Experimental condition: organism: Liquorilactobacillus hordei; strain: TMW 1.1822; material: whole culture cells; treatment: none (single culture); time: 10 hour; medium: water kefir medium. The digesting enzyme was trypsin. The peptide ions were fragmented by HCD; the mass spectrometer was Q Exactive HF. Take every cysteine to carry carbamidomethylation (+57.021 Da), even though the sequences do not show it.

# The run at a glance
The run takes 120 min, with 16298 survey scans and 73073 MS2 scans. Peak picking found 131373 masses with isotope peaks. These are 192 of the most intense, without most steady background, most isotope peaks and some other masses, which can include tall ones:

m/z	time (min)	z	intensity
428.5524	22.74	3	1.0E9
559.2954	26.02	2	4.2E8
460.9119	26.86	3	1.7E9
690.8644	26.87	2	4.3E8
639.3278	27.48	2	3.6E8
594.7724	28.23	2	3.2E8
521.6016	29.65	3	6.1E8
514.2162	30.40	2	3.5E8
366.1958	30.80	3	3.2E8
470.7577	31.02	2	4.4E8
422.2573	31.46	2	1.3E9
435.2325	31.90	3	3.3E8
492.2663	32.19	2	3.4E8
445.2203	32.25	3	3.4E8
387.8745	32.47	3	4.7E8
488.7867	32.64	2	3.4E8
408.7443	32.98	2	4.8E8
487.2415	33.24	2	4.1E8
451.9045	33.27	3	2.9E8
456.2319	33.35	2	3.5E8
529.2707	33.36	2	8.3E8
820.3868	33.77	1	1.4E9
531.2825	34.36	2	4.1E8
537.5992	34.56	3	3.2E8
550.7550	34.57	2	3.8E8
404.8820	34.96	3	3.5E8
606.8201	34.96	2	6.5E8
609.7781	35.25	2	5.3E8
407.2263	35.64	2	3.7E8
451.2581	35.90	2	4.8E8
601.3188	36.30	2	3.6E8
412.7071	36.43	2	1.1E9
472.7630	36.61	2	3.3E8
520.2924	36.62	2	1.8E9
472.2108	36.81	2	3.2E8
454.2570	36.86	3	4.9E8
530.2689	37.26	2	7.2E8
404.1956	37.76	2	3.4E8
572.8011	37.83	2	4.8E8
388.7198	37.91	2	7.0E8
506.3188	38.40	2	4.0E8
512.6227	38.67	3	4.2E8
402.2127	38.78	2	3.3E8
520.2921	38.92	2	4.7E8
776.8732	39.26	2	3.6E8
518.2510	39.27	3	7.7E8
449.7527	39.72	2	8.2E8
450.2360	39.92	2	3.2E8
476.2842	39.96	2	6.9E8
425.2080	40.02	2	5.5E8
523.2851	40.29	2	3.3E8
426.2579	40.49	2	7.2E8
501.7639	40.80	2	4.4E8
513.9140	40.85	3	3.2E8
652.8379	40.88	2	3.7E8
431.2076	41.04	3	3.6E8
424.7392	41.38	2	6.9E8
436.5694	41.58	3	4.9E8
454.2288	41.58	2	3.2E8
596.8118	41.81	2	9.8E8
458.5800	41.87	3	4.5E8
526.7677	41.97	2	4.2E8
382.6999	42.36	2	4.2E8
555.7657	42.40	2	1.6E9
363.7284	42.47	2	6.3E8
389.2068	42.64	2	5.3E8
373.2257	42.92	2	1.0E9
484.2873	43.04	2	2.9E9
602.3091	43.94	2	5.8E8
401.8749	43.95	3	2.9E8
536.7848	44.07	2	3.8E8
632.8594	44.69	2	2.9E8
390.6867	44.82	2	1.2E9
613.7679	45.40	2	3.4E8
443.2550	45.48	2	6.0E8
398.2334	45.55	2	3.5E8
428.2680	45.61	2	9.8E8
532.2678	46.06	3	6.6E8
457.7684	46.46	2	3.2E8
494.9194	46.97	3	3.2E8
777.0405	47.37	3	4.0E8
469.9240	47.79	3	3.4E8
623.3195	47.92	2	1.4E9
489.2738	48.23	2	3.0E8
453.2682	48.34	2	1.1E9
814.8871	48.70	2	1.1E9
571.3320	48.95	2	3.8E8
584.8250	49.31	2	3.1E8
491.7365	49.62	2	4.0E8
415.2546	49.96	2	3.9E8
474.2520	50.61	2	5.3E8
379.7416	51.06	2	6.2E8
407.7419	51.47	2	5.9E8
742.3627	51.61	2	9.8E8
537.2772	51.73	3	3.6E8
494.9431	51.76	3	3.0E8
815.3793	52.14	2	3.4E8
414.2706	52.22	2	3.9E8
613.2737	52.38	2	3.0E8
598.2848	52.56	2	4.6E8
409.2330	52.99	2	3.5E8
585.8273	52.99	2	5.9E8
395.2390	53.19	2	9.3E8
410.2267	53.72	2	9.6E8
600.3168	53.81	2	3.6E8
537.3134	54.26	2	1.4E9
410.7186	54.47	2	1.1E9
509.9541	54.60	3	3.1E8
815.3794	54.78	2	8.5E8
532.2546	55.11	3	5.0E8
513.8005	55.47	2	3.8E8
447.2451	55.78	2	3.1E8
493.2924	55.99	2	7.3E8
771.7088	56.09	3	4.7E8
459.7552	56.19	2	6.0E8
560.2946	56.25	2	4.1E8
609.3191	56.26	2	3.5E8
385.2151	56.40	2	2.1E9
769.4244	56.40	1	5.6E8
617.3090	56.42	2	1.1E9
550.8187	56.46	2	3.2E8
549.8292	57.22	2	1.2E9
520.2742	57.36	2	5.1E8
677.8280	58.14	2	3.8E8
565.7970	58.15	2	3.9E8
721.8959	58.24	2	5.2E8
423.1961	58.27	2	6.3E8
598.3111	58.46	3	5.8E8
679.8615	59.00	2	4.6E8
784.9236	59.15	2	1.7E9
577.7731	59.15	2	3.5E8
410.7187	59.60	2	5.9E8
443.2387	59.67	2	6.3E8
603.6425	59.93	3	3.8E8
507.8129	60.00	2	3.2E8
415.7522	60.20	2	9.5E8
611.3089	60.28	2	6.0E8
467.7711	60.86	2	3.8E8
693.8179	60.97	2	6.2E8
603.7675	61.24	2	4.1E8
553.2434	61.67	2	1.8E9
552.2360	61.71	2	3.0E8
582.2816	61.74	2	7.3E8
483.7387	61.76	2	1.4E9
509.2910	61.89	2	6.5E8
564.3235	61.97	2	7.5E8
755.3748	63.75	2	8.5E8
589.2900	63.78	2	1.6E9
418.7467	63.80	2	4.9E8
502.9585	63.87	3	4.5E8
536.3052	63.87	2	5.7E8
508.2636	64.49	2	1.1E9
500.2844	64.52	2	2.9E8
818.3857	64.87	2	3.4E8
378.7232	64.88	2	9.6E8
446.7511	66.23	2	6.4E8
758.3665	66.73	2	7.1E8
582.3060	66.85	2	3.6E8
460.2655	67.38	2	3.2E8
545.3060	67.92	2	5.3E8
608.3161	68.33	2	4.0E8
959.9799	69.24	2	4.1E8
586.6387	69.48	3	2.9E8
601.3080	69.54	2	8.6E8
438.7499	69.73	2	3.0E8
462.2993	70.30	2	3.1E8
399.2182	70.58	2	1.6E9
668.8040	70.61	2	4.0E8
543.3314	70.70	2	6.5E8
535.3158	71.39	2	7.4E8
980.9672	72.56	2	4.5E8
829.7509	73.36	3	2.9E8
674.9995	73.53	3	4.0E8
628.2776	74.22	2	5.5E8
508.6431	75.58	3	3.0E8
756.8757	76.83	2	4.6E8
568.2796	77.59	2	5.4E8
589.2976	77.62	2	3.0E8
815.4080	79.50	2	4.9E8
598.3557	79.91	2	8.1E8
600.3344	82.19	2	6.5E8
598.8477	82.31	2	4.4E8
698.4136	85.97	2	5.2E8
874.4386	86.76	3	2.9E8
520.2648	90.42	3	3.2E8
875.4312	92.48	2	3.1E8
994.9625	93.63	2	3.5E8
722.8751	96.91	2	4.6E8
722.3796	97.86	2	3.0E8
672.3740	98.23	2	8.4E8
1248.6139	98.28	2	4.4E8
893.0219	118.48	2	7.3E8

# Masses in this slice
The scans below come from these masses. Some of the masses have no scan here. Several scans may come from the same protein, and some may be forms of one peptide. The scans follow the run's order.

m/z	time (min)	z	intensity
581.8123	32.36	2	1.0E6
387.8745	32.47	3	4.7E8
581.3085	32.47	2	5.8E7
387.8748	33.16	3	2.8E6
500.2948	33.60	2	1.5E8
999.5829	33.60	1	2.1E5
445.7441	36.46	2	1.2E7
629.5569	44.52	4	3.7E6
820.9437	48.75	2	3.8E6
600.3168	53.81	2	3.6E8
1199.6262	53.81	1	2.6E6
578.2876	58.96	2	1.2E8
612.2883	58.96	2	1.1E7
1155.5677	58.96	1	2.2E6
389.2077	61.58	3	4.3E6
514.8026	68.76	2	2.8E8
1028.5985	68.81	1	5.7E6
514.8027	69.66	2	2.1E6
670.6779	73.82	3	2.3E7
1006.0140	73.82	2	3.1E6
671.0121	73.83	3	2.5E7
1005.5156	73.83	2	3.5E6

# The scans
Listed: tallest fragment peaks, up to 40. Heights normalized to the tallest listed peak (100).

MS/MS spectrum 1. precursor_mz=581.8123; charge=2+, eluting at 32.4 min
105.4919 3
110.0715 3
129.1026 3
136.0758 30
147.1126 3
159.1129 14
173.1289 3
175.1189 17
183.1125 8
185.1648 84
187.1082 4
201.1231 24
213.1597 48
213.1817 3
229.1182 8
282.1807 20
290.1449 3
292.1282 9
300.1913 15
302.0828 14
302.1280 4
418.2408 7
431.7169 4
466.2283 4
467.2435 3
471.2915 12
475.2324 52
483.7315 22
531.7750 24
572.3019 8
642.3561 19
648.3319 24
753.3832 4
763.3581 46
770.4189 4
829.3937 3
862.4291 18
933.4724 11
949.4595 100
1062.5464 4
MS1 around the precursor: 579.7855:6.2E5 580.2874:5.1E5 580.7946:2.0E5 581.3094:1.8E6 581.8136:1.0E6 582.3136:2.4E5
Annotated peaks: 159.11 (internal-SV-CO), 173.13 (internal-LS-CO), 175.12 (y1), 183.11 (internal-LS-H2O), 185.16 (a2), 187.11 (internal-SV), 201.12 (internal-LS), 213.16 (b2), 282.18 (b3-H2O), 290.14 (y2), 300.19 (b3), 418.24 (y3), 431.72 (y7++), 466.23 (y8-H2O++), 475.23 (y8++), 531.78 (y9++), 572.30 (p-H2O++), 648.33 (y5), 763.36 (y6), 862.43 (y7), 949.46 (y8), 1062.55 (y9)
Top candidate: VLSVDTEKDR at M+1
Conf.: very strong
Source protein: 30S ribosomal protein S1 (BSQ49_06375, A0A3S6QPJ1, Liquorilactobacillus hordei)

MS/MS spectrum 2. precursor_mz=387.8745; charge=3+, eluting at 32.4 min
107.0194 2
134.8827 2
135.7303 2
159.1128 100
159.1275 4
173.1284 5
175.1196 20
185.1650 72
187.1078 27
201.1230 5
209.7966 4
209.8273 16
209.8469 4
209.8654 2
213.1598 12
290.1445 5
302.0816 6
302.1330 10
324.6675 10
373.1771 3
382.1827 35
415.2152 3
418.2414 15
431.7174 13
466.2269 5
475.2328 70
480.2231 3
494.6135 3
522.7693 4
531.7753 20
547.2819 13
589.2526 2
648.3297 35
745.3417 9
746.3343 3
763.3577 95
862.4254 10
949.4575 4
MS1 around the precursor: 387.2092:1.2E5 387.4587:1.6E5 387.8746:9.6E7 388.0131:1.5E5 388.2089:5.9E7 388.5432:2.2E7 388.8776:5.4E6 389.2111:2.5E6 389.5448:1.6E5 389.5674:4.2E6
Annotated peaks: 159.11 (internal-SV-CO), 173.13 (internal-LS-CO), 175.12 (y1), 185.17 (a2), 187.11 (internal-SV), 201.12 (internal-LS), 213.16 (b2), 290.14 (y2), 302.13 (internal-SVD), 324.67 (y5++), 373.18 (y6-H2O++), 382.18 (y6++), 415.22 (internal-LSVD), 418.24 (y3), 431.72 (y7++), 466.23 (y8-H2O++), 475.23 (y8++), 522.77 (y9-H2O++), 531.78 (y9++), 547.28 (y4), 648.33 (y5), 745.34 (y6-H2O), 746.33 (y6-NH3), 763.36 (y6), 862.43 (y7), 949.46 (y8)
Top candidate: VLSVDTEKDR
Conf.: very strong
Source protein: 30S ribosomal protein S1 (BSQ49_06375, A0A3S6QPJ1, Liquorilactobacillus hordei)

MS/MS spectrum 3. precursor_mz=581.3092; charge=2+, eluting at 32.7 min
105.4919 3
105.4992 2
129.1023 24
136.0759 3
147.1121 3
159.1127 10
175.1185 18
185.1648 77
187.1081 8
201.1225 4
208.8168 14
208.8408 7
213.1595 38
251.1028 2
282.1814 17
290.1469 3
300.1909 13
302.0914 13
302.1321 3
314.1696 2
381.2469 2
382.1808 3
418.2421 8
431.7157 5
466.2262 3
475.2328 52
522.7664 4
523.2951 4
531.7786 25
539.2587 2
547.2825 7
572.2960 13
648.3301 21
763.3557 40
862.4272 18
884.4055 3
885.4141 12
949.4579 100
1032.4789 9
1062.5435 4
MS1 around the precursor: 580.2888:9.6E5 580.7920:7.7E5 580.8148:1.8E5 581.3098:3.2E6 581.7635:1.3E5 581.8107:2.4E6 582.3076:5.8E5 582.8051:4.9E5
Same neutral mass as scan 2, at another charge and at about the same time. The peaks in common include scan 2's y5, y6, y6++, y7, y7++, y8, y8++ and y9++.
Annotated peaks: 159.11 (internal-SV-CO), 175.12 (y1), 185.16 (a2), 187.11 (internal-SV), 201.12 (internal-LS), 213.16 (b2), 282.18 (b3-H2O), 290.15 (y2), 300.19 (b3), 302.13 (internal-SVD), 381.25 (b4-H2O), 382.18 (y6++), 418.24 (y3), 431.72 (y7++), 466.23 (y8-H2O++), 475.23 (y8++), 522.77 (y9-H2O++), 531.78 (y9++), 547.28 (y4), 572.30 (p-H2O++), 648.33 (y5), 763.36 (y6), 862.43 (y7), 949.46 (y8), 1062.54 (y9)
Top candidate: VLSVDTEKDR
Conf.: very strong
Source protein: 30S ribosomal protein S1 (BSQ49_06375, A0A3S6QPJ1, Liquorilactobacillus hordei)

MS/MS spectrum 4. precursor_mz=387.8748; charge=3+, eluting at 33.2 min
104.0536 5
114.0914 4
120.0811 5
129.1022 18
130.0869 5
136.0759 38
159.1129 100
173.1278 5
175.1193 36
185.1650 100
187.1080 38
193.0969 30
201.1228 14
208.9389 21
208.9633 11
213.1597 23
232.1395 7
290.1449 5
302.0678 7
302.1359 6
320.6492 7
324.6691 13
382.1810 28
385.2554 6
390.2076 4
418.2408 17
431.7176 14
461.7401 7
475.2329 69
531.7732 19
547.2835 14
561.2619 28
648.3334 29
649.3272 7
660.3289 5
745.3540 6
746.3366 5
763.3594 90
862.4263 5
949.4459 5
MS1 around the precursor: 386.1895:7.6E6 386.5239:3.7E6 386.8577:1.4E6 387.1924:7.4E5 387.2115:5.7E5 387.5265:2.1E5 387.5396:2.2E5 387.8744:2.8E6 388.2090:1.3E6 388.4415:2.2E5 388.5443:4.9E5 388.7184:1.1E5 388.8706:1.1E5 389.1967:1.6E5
The same precursor as scan 2. The peaks in common include scan 2's y5, y5++, y6, y6++, y7, y7++, y8++ and y9++.
Annotated peaks: 159.11 (internal-SV-CO), 173.13 (internal-LS-CO), 175.12 (y1), 185.17 (a2), 187.11 (internal-SV), 201.12 (internal-LS), 213.16 (b2), 290.14 (y2), 302.14 (internal-SVD), 324.67 (y5++), 382.18 (y6++), 418.24 (y3), 431.72 (y7++), 475.23 (y8++), 531.77 (y9++), 547.28 (y4), 648.33 (y5), 745.35 (y6-H2O), 746.34 (y6-NH3), 763.36 (y6), 862.43 (y7)
Top candidate: VLSVDTEKDR
Conf.: very strong
Source protein: 30S ribosomal protein S1 (BSQ49_06375, A0A3S6QPJ1, Liquorilactobacillus hordei)

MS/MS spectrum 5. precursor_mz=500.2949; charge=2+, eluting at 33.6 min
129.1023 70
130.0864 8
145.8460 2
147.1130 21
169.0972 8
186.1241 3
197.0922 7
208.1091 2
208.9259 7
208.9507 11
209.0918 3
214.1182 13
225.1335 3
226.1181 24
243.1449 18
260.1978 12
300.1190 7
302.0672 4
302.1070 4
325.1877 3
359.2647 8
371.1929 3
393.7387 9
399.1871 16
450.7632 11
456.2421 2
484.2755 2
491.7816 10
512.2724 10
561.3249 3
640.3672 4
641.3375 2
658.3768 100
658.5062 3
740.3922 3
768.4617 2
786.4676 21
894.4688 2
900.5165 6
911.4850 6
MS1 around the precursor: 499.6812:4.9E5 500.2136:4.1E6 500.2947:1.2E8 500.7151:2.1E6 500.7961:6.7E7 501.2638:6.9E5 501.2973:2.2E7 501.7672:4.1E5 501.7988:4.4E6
Annotated peaks: 129.10 (y1-H2O), 130.09 (y1-NH3), 147.11 (y1), 186.12 (a2), 197.09 (b2-NH3), 214.12 (b2), 243.14 (internal-NK), 260.20 (y2), 300.12 (internal-PSD), 325.19 (b3-NH3), 359.26 (y3), 393.74 (y7++), 399.19 (internal-PSDV), 450.76 (y8++), 491.78 (p-NH3++), 512.27 (internal-PSDVL), 561.32 (y5), 640.37 (y6-H2O), 658.38 (y6), 740.39 (b7), 768.46 (y7-H2O), 786.47 (y7), 900.52 (y8)
Top candidate: VNKPSDVLK
Conf.: very strong
Source protein: 30S ribosomal protein S1 (BSQ49_06375, A0A3S6QPJ1, Liquorilactobacillus hordei)

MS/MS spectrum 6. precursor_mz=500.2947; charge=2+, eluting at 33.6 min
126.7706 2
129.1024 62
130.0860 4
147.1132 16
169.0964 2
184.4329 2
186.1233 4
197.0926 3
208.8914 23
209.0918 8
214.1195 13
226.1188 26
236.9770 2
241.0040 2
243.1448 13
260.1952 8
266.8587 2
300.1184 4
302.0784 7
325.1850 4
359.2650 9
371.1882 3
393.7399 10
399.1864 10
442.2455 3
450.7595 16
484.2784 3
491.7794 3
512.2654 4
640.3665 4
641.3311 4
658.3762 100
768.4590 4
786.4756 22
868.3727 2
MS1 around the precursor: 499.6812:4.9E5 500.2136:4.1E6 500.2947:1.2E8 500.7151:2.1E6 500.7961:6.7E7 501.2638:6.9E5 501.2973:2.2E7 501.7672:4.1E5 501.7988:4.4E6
The same precursor as scan 5 and at about the same time. Shared peaks include scan 5's b2, y1, y2, y3, y6, y7, y7++ and y8++.
Annotated peaks: 129.10 (y1-H2O), 130.09 (y1-NH3), 147.11 (y1), 186.12 (a2), 197.09 (b2-NH3), 214.12 (b2), 243.14 (internal-NK), 260.20 (y2), 300.12 (internal-PSD), 325.19 (b3-NH3), 359.27 (y3), 393.74 (y7++), 399.19 (internal-PSDV), 442.25 (y8-NH3++), 450.76 (y8++), 491.78 (p-NH3++), 640.37 (y6-H2O), 641.33 (b6), 658.38 (y6), 768.46 (y7-H2O), 786.48 (y7)
Top candidate: VNKPSDVLK
Conf.: very strong
Source protein: 30S ribosomal protein S1 (BSQ49_06375, A0A3S6QPJ1, Liquorilactobacillus hordei)

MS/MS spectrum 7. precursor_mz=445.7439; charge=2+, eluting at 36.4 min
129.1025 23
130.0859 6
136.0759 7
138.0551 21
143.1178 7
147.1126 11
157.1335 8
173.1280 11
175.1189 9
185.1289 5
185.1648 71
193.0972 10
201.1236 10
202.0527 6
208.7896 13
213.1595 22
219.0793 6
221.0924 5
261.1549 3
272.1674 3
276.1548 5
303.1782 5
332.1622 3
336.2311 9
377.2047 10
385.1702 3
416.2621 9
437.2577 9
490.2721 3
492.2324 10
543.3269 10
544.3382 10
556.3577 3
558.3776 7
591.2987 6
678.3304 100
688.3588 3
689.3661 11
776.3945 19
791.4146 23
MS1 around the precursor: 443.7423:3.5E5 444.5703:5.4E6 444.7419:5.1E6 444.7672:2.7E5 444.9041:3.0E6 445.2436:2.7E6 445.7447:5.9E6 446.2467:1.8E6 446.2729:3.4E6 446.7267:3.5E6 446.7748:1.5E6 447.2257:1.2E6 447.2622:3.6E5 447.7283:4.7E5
Relative to scan 2, the neutral mass is about 271.13 Da lighter. Shared peaks include scan 2's b2. Moved by the same mass: that scan's y3 to 147.11 (y1 here), y4 to 276.15 (y2 here), y5 to 377.20 (y3 here), y6 to 492.23 (y4 here), y7 to 591.30 (y5 here).
Annotated peaks: 129.10 (y1-H2O), 130.09 (y1-NH3), 147.11 (y1), 173.13 (internal-LS-CO), 185.16 (a2), 201.12 (internal-LS), 213.16 (b2), 276.15 (y2), 377.20 (y3), 492.23 (y4), 591.30 (y5), 678.33 (y6), 791.41 (y7)
Top candidate: VLSVDTEK
Conf.: very strong
Source protein: 30S ribosomal protein S1 (BSQ49_06375, A0A3S6QPJ1, Liquorilactobacillus hordei)

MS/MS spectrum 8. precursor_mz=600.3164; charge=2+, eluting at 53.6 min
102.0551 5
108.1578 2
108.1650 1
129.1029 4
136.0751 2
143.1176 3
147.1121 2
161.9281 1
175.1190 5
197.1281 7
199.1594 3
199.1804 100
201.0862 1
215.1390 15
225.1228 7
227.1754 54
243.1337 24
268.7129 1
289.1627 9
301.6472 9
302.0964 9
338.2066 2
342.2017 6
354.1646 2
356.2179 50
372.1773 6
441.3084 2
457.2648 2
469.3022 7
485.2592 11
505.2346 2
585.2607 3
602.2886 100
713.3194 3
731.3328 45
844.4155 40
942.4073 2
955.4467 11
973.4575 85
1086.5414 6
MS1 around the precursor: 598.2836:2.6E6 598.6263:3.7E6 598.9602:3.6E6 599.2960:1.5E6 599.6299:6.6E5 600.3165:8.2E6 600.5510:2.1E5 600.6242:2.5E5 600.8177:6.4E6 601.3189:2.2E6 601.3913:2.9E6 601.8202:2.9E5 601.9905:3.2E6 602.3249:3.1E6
Annotated peaks: 102.06 (imm. E), 175.12 (y1), 199.18 (a2), 215.14 (internal-IE-CO), 225.12 (internal-IE-H2O), 227.18 (b2), 243.13 (internal-IE), 289.16 (y2), 301.65 (y5++), 338.21 (b3-H2O), 354.16 (internal-EIE-H2O), 356.22 (b3), 372.18 (internal-EIE), 441.31 (a4), 469.30 (b4), 485.26 (internal-IEIE), 505.23 (y4), 585.26 (y5-NH3), 602.29 (y5), 713.32 (y6-H2O), 731.33 (y6), 844.42 (y7), 955.45 (y8-H2O), 973.46 (y8), 1086.54 (y9)
Top candidate: IIEIEPSENR
Conf.: very strong
Source protein: 30S ribosomal protein S1 (BSQ49_06375, A0A3S6QPJ1, Liquorilactobacillus hordei)

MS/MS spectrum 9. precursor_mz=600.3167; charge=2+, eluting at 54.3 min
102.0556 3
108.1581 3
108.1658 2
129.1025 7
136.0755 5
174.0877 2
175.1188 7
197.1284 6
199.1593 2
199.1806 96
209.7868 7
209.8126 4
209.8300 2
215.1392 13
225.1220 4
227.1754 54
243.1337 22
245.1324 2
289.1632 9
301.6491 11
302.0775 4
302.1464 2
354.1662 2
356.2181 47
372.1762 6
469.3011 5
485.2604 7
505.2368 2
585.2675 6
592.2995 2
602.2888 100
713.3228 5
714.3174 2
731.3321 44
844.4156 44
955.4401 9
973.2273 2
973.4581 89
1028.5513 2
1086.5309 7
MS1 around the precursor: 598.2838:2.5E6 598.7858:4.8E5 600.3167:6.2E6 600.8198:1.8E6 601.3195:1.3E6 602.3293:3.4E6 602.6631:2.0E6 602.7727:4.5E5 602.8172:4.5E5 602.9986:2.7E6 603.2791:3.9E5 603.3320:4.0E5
The same precursor as scan 8. Shared peaks include scan 8's y1, y2, y4, y5, y5++, y6, y7 and y8.
Annotated peaks: 102.06 (imm. E), 175.12 (y1), 199.18 (a2), 215.14 (internal-IE-CO), 225.12 (internal-IE-H2O), 227.18 (b2), 243.13 (internal-IE), 289.16 (y2), 301.65 (y5++), 354.17 (internal-EIE-H2O), 356.22 (b3), 372.18 (internal-EIE), 469.30 (b4), 485.26 (internal-IEIE), 505.24 (y4), 585.27 (y5-NH3), 602.29 (y5), 713.32 (y6-H2O), 731.33 (y6), 844.42 (y7), 955.44 (y8-H2O), 973.46 (y8)
Top candidate: IIEIEPSENR
Conf.: very strong
Source protein: 30S ribosomal protein S1 (BSQ49_06375, A0A3S6QPJ1, Liquorilactobacillus hordei)

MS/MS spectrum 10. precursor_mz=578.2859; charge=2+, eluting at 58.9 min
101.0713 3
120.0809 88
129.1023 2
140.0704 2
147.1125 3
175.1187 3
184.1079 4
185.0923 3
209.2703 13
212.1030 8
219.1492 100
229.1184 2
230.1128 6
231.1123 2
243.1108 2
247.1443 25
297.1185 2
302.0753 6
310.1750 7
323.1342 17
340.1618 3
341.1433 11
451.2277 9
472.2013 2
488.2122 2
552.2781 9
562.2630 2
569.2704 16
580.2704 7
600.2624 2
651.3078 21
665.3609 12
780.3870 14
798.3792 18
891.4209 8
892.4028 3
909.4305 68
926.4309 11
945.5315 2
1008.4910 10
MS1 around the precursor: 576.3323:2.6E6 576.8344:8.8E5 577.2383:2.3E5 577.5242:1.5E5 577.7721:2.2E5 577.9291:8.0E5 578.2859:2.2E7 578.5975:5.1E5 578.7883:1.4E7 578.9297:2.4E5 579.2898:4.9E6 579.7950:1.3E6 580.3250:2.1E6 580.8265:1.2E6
Annotated peaks: 101.07 (imm. Q), 120.08 (imm. F), 129.10 (y1-H2O), 147.11 (y1), 219.15 (a2), 229.12 (internal-VE), 243.11 (internal-NQ), 247.14 (b2), 310.18 (y2), 472.20 (internal-EDLN), 552.28 (y4), 665.36 (y5), 780.39 (y6), 891.42 (y7-H2O), 892.40 (y7-NH3), 909.43 (y7), 1008.49 (y8)
Top candidate: FVEDLNQYK
Conf.: very strong
Source protein: 30S ribosomal protein S1 (BSQ49_06375, A0A3S6QPJ1, Liquorilactobacillus hordei)
Further peaks fit a co-eluting peptide: QTQFAEFER (2+), giving 175.12 (y1), 230.11 (b2), 451.23 (y3), 580.27 (y4), 651.31 (y5), 798.38 (y6), 926.43 (y7)

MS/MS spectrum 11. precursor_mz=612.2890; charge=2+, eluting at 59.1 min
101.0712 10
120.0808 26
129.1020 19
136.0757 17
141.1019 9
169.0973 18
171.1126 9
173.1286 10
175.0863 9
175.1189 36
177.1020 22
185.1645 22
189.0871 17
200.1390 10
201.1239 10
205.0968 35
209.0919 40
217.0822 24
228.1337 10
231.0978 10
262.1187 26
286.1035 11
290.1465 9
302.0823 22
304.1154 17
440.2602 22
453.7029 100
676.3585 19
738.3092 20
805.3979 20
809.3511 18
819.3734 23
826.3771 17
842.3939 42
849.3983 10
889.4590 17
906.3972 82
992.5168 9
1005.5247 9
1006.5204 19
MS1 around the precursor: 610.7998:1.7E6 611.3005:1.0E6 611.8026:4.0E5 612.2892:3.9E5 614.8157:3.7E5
Annotated peaks: 120.08 (imm. F), 175.12 (y1), 177.10 (a2), 205.10 (b2), 290.15 (y2), 453.70 (y8++), 738.31 (y6), 809.35 (y7), 906.40 (y8)
Top candidate: GFIPASM[Oxidation]VDDR
Conf.: very strong
Source protein: 30S ribosomal protein S1 (BSQ49_06375, A0A3S6QPJ1, Liquorilactobacillus hordei)

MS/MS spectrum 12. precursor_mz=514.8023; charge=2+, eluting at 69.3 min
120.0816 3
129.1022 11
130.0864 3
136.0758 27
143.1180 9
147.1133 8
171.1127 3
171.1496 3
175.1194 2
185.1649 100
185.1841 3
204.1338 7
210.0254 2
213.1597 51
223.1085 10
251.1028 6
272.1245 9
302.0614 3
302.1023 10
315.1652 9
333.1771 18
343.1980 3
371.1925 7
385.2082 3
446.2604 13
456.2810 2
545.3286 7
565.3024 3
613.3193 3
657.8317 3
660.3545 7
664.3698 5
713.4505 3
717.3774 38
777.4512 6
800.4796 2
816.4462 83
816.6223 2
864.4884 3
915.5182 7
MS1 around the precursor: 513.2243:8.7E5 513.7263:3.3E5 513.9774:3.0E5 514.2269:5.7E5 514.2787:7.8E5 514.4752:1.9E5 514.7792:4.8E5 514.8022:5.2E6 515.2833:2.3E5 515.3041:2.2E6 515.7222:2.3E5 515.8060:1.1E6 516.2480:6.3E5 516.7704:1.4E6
Annotated peaks: 129.10 (y1-H2O), 130.09 (y1-NH3), 147.11 (y1), 185.16 (a2), 204.13 (y2), 213.16 (b2), 272.12 (internal-VGD), 315.17 (y3-H2O), 333.18 (y3), 371.19 (internal-VVGD), 385.21 (internal-GDVI), 446.26 (y4), 545.33 (y5), 660.35 (y6), 717.38 (y7), 816.45 (y8), 864.49 (b9-H2O), 915.52 (y9)
Top candidate: LVVGDVIEGK
Conf.: very strong
Source protein: 30S ribosomal protein S1 (BSQ49_06375, A0A3S6QPJ1, Liquorilactobacillus hordei)

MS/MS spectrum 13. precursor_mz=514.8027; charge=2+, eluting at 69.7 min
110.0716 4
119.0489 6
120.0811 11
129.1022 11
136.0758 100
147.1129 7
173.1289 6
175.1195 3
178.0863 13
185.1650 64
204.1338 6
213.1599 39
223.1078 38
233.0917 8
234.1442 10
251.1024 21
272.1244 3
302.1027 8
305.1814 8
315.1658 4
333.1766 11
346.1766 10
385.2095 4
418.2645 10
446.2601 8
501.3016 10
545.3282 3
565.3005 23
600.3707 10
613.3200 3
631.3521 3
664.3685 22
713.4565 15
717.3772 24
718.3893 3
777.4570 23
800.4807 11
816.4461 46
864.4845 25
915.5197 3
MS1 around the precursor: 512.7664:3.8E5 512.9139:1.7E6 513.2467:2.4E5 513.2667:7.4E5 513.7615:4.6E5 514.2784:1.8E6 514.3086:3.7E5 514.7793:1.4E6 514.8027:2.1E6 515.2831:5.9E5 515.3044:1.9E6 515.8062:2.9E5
Same precursor as scan 12 and at about the same time. The peaks in common include that scan's y1, y2, y3, y4, y5, y7, y8 and y9.
Annotated peaks: 129.10 (y1-H2O), 147.11 (y1), 185.17 (a2), 204.13 (y2), 213.16 (b2), 272.12 (internal-VGD), 315.17 (y3-H2O), 333.18 (y3), 385.21 (internal-GDVI), 446.26 (y4), 545.33 (y5), 717.38 (y7), 816.45 (y8), 864.48 (b9-H2O), 915.52 (y9)
Top candidate: LVVGDVIEGK
Conf.: very strong
Source protein: 30S ribosomal protein S1 (BSQ49_06375, A0A3S6QPJ1, Liquorilactobacillus hordei)
Further peaks fit a co-eluting peptide: YSLVM[Oxidation]LASK (2+), giving 234.14 (y2), 251.10 (b2), 305.18 (y3), 418.26 (y4), 565.30 (y5), 664.37 (y6), 777.46 (y7)

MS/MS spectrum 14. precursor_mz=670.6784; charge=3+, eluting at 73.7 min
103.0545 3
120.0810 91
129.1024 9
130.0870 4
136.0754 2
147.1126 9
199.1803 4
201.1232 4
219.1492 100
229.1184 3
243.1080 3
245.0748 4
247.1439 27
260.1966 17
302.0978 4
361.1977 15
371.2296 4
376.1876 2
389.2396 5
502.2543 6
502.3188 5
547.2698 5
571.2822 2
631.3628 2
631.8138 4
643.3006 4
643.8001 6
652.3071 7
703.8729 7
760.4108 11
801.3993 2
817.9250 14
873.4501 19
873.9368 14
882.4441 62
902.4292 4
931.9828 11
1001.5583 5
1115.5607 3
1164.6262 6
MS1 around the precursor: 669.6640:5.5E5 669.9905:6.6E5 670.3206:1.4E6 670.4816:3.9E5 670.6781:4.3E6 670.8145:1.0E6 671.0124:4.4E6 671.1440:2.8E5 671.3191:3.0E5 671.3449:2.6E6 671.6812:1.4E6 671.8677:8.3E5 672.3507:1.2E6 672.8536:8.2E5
Compared with scan 10, the neutral mass is about 854.46 Da heavier. Recurring here: scan 10's b2 and y1. Moved by the same mass: scan 10's y2 to 1164.63 (y9 here).
Annotated peaks: 120.08 (imm. F), 129.10 (y1-H2O), 130.09 (y1-NH3), 136.08 (imm. Y), 147.11 (y1), 201.12 (internal-VE-CO), 219.15 (a2), 229.12 (internal-VE), 243.11 (internal-NQ), 245.07 (internal-ED), 247.14 (b2), 260.20 (y2), 371.23 (y3-H2O), 376.19 (b3), 389.24 (y3), 502.32 (y4), 631.36 (y5), 703.87 (y11++), 760.41 (y12++), 817.93 (y13++), 873.45 (y14-H2O++), 873.94 (y14-NH3++), 882.44 (y14++), 931.98 (y15++), 1001.56 (y8), 1164.63 (y9)
Top candidate: FVEDLNQYKNQELELK
Conf.: very strong
Source protein: 30S ribosomal protein S1 (BSQ49_06375, A0A3S6QPJ1, Liquorilactobacillus hordei)

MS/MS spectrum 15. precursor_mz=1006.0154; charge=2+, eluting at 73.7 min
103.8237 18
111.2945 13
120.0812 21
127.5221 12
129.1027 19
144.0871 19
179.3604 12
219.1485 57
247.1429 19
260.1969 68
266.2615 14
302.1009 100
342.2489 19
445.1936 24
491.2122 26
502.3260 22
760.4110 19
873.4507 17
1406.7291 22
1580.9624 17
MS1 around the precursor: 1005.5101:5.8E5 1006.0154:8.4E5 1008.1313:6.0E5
Annotated peaks: 120.08 (imm. F), 129.10 (y1-H2O), 219.15 (a2), 247.14 (b2), 260.20 (y2), 491.21 (b4), 502.33 (y4), 760.41 (y12++), 873.45 (y7), 1406.73 (y11)
Top candidate: FVEDLNQYKNQELELK at M+1
Conf.: strong
Source protein: 30S ribosomal protein S1 (BSQ49_06375, A0A3S6QPJ1, Liquorilactobacillus hordei)

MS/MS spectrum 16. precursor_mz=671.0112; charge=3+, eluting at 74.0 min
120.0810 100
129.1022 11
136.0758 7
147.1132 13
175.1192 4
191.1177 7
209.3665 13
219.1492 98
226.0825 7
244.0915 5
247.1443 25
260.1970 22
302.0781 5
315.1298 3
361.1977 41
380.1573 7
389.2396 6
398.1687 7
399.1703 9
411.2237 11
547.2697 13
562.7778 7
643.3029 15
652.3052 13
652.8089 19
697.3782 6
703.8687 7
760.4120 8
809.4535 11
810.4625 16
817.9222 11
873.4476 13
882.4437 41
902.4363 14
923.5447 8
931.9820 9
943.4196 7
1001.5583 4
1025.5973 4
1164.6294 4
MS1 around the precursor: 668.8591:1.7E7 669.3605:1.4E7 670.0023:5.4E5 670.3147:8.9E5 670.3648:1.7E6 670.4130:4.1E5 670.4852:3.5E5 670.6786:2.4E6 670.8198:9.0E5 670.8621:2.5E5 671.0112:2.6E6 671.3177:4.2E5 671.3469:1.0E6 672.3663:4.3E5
Annotated peaks: 120.08 (imm. F), 129.10 (y1-H2O), 136.08 (imm. Y), 147.11 (y1), 219.15 (a2), 247.14 (b2), 260.20 (y2), 389.24 (y3), 703.87 (y11++), 760.41 (y12++), 817.92 (y13++), 873.45 (y14-H2O++), 882.44 (y14++), 931.98 (y15++), 1001.56 (y8), 1164.63 (y9)
Top candidate: FVEDLNQYKNQELELK at M+1
Conf.: very strong
Source protein: 30S ribosomal protein S1 (BSQ49_06375, A0A3S6QPJ1, Liquorilactobacillus hordei)

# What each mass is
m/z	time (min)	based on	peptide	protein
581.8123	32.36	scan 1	VLSVDTEKDR at M+1	30S ribosomal protein S1 (A0A3S6QPJ1)
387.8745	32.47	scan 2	VLSVDTEKDR	30S ribosomal protein S1 (A0A3S6QPJ1)
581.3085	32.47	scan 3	VLSVDTEKDR	30S ribosomal protein S1 (A0A3S6QPJ1)
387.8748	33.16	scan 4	VLSVDTEKDR	30S ribosomal protein S1 (A0A3S6QPJ1)
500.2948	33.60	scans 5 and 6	VNKPSDVLK	30S ribosomal protein S1 (A0A3S6QPJ1)
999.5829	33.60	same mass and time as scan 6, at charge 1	VNKPSDVLK	30S ribosomal protein S1 (A0A3S6QPJ1)
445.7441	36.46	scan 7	VLSVDTEK	30S ribosomal protein S1 (A0A3S6QPJ1)
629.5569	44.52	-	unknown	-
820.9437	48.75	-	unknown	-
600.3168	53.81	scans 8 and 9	IIEIEPSENR	30S ribosomal protein S1 (A0A3S6QPJ1)
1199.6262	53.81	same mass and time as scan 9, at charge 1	IIEIEPSENR	30S ribosomal protein S1 (A0A3S6QPJ1)
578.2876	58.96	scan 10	FVEDLNQYK	30S ribosomal protein S1 (A0A3S6QPJ1)
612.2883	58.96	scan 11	GFIPASM[Oxidation]VDDR	30S ribosomal protein S1 (A0A3S6QPJ1)
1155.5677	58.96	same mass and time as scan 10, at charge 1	FVEDLNQYK	30S ribosomal protein S1 (A0A3S6QPJ1)
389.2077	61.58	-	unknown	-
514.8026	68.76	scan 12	LVVGDVIEGK	30S ribosomal protein S1 (A0A3S6QPJ1)
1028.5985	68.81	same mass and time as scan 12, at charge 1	LVVGDVIEGK	30S ribosomal protein S1 (A0A3S6QPJ1)
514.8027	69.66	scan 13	LVVGDVIEGK	30S ribosomal protein S1 (A0A3S6QPJ1)
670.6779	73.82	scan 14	FVEDLNQYKNQELELK	30S ribosomal protein S1 (A0A3S6QPJ1)
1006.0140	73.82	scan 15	FVEDLNQYKNQELELK at M+1	30S ribosomal protein S1 (A0A3S6QPJ1)
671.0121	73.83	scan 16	FVEDLNQYKNQELELK at M+1	30S ribosomal protein S1 (A0A3S6QPJ1)
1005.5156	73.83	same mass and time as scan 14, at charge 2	FVEDLNQYKNQELELK	30S ribosomal protein S1 (A0A3S6QPJ1)

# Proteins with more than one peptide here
- Scans 1, 2, 3, 4, 5, 6, 7, 8, 9, 10, 11, 12, 13, 14, 15 and 16: 8 peptides of 30S ribosomal protein S1 (BSQ49_06375, A0A3S6QPJ1, Liquorilactobacillus hordei). These scans cover residues 138-174, 198-207, 237-245 and 254-263 of its 401 residues.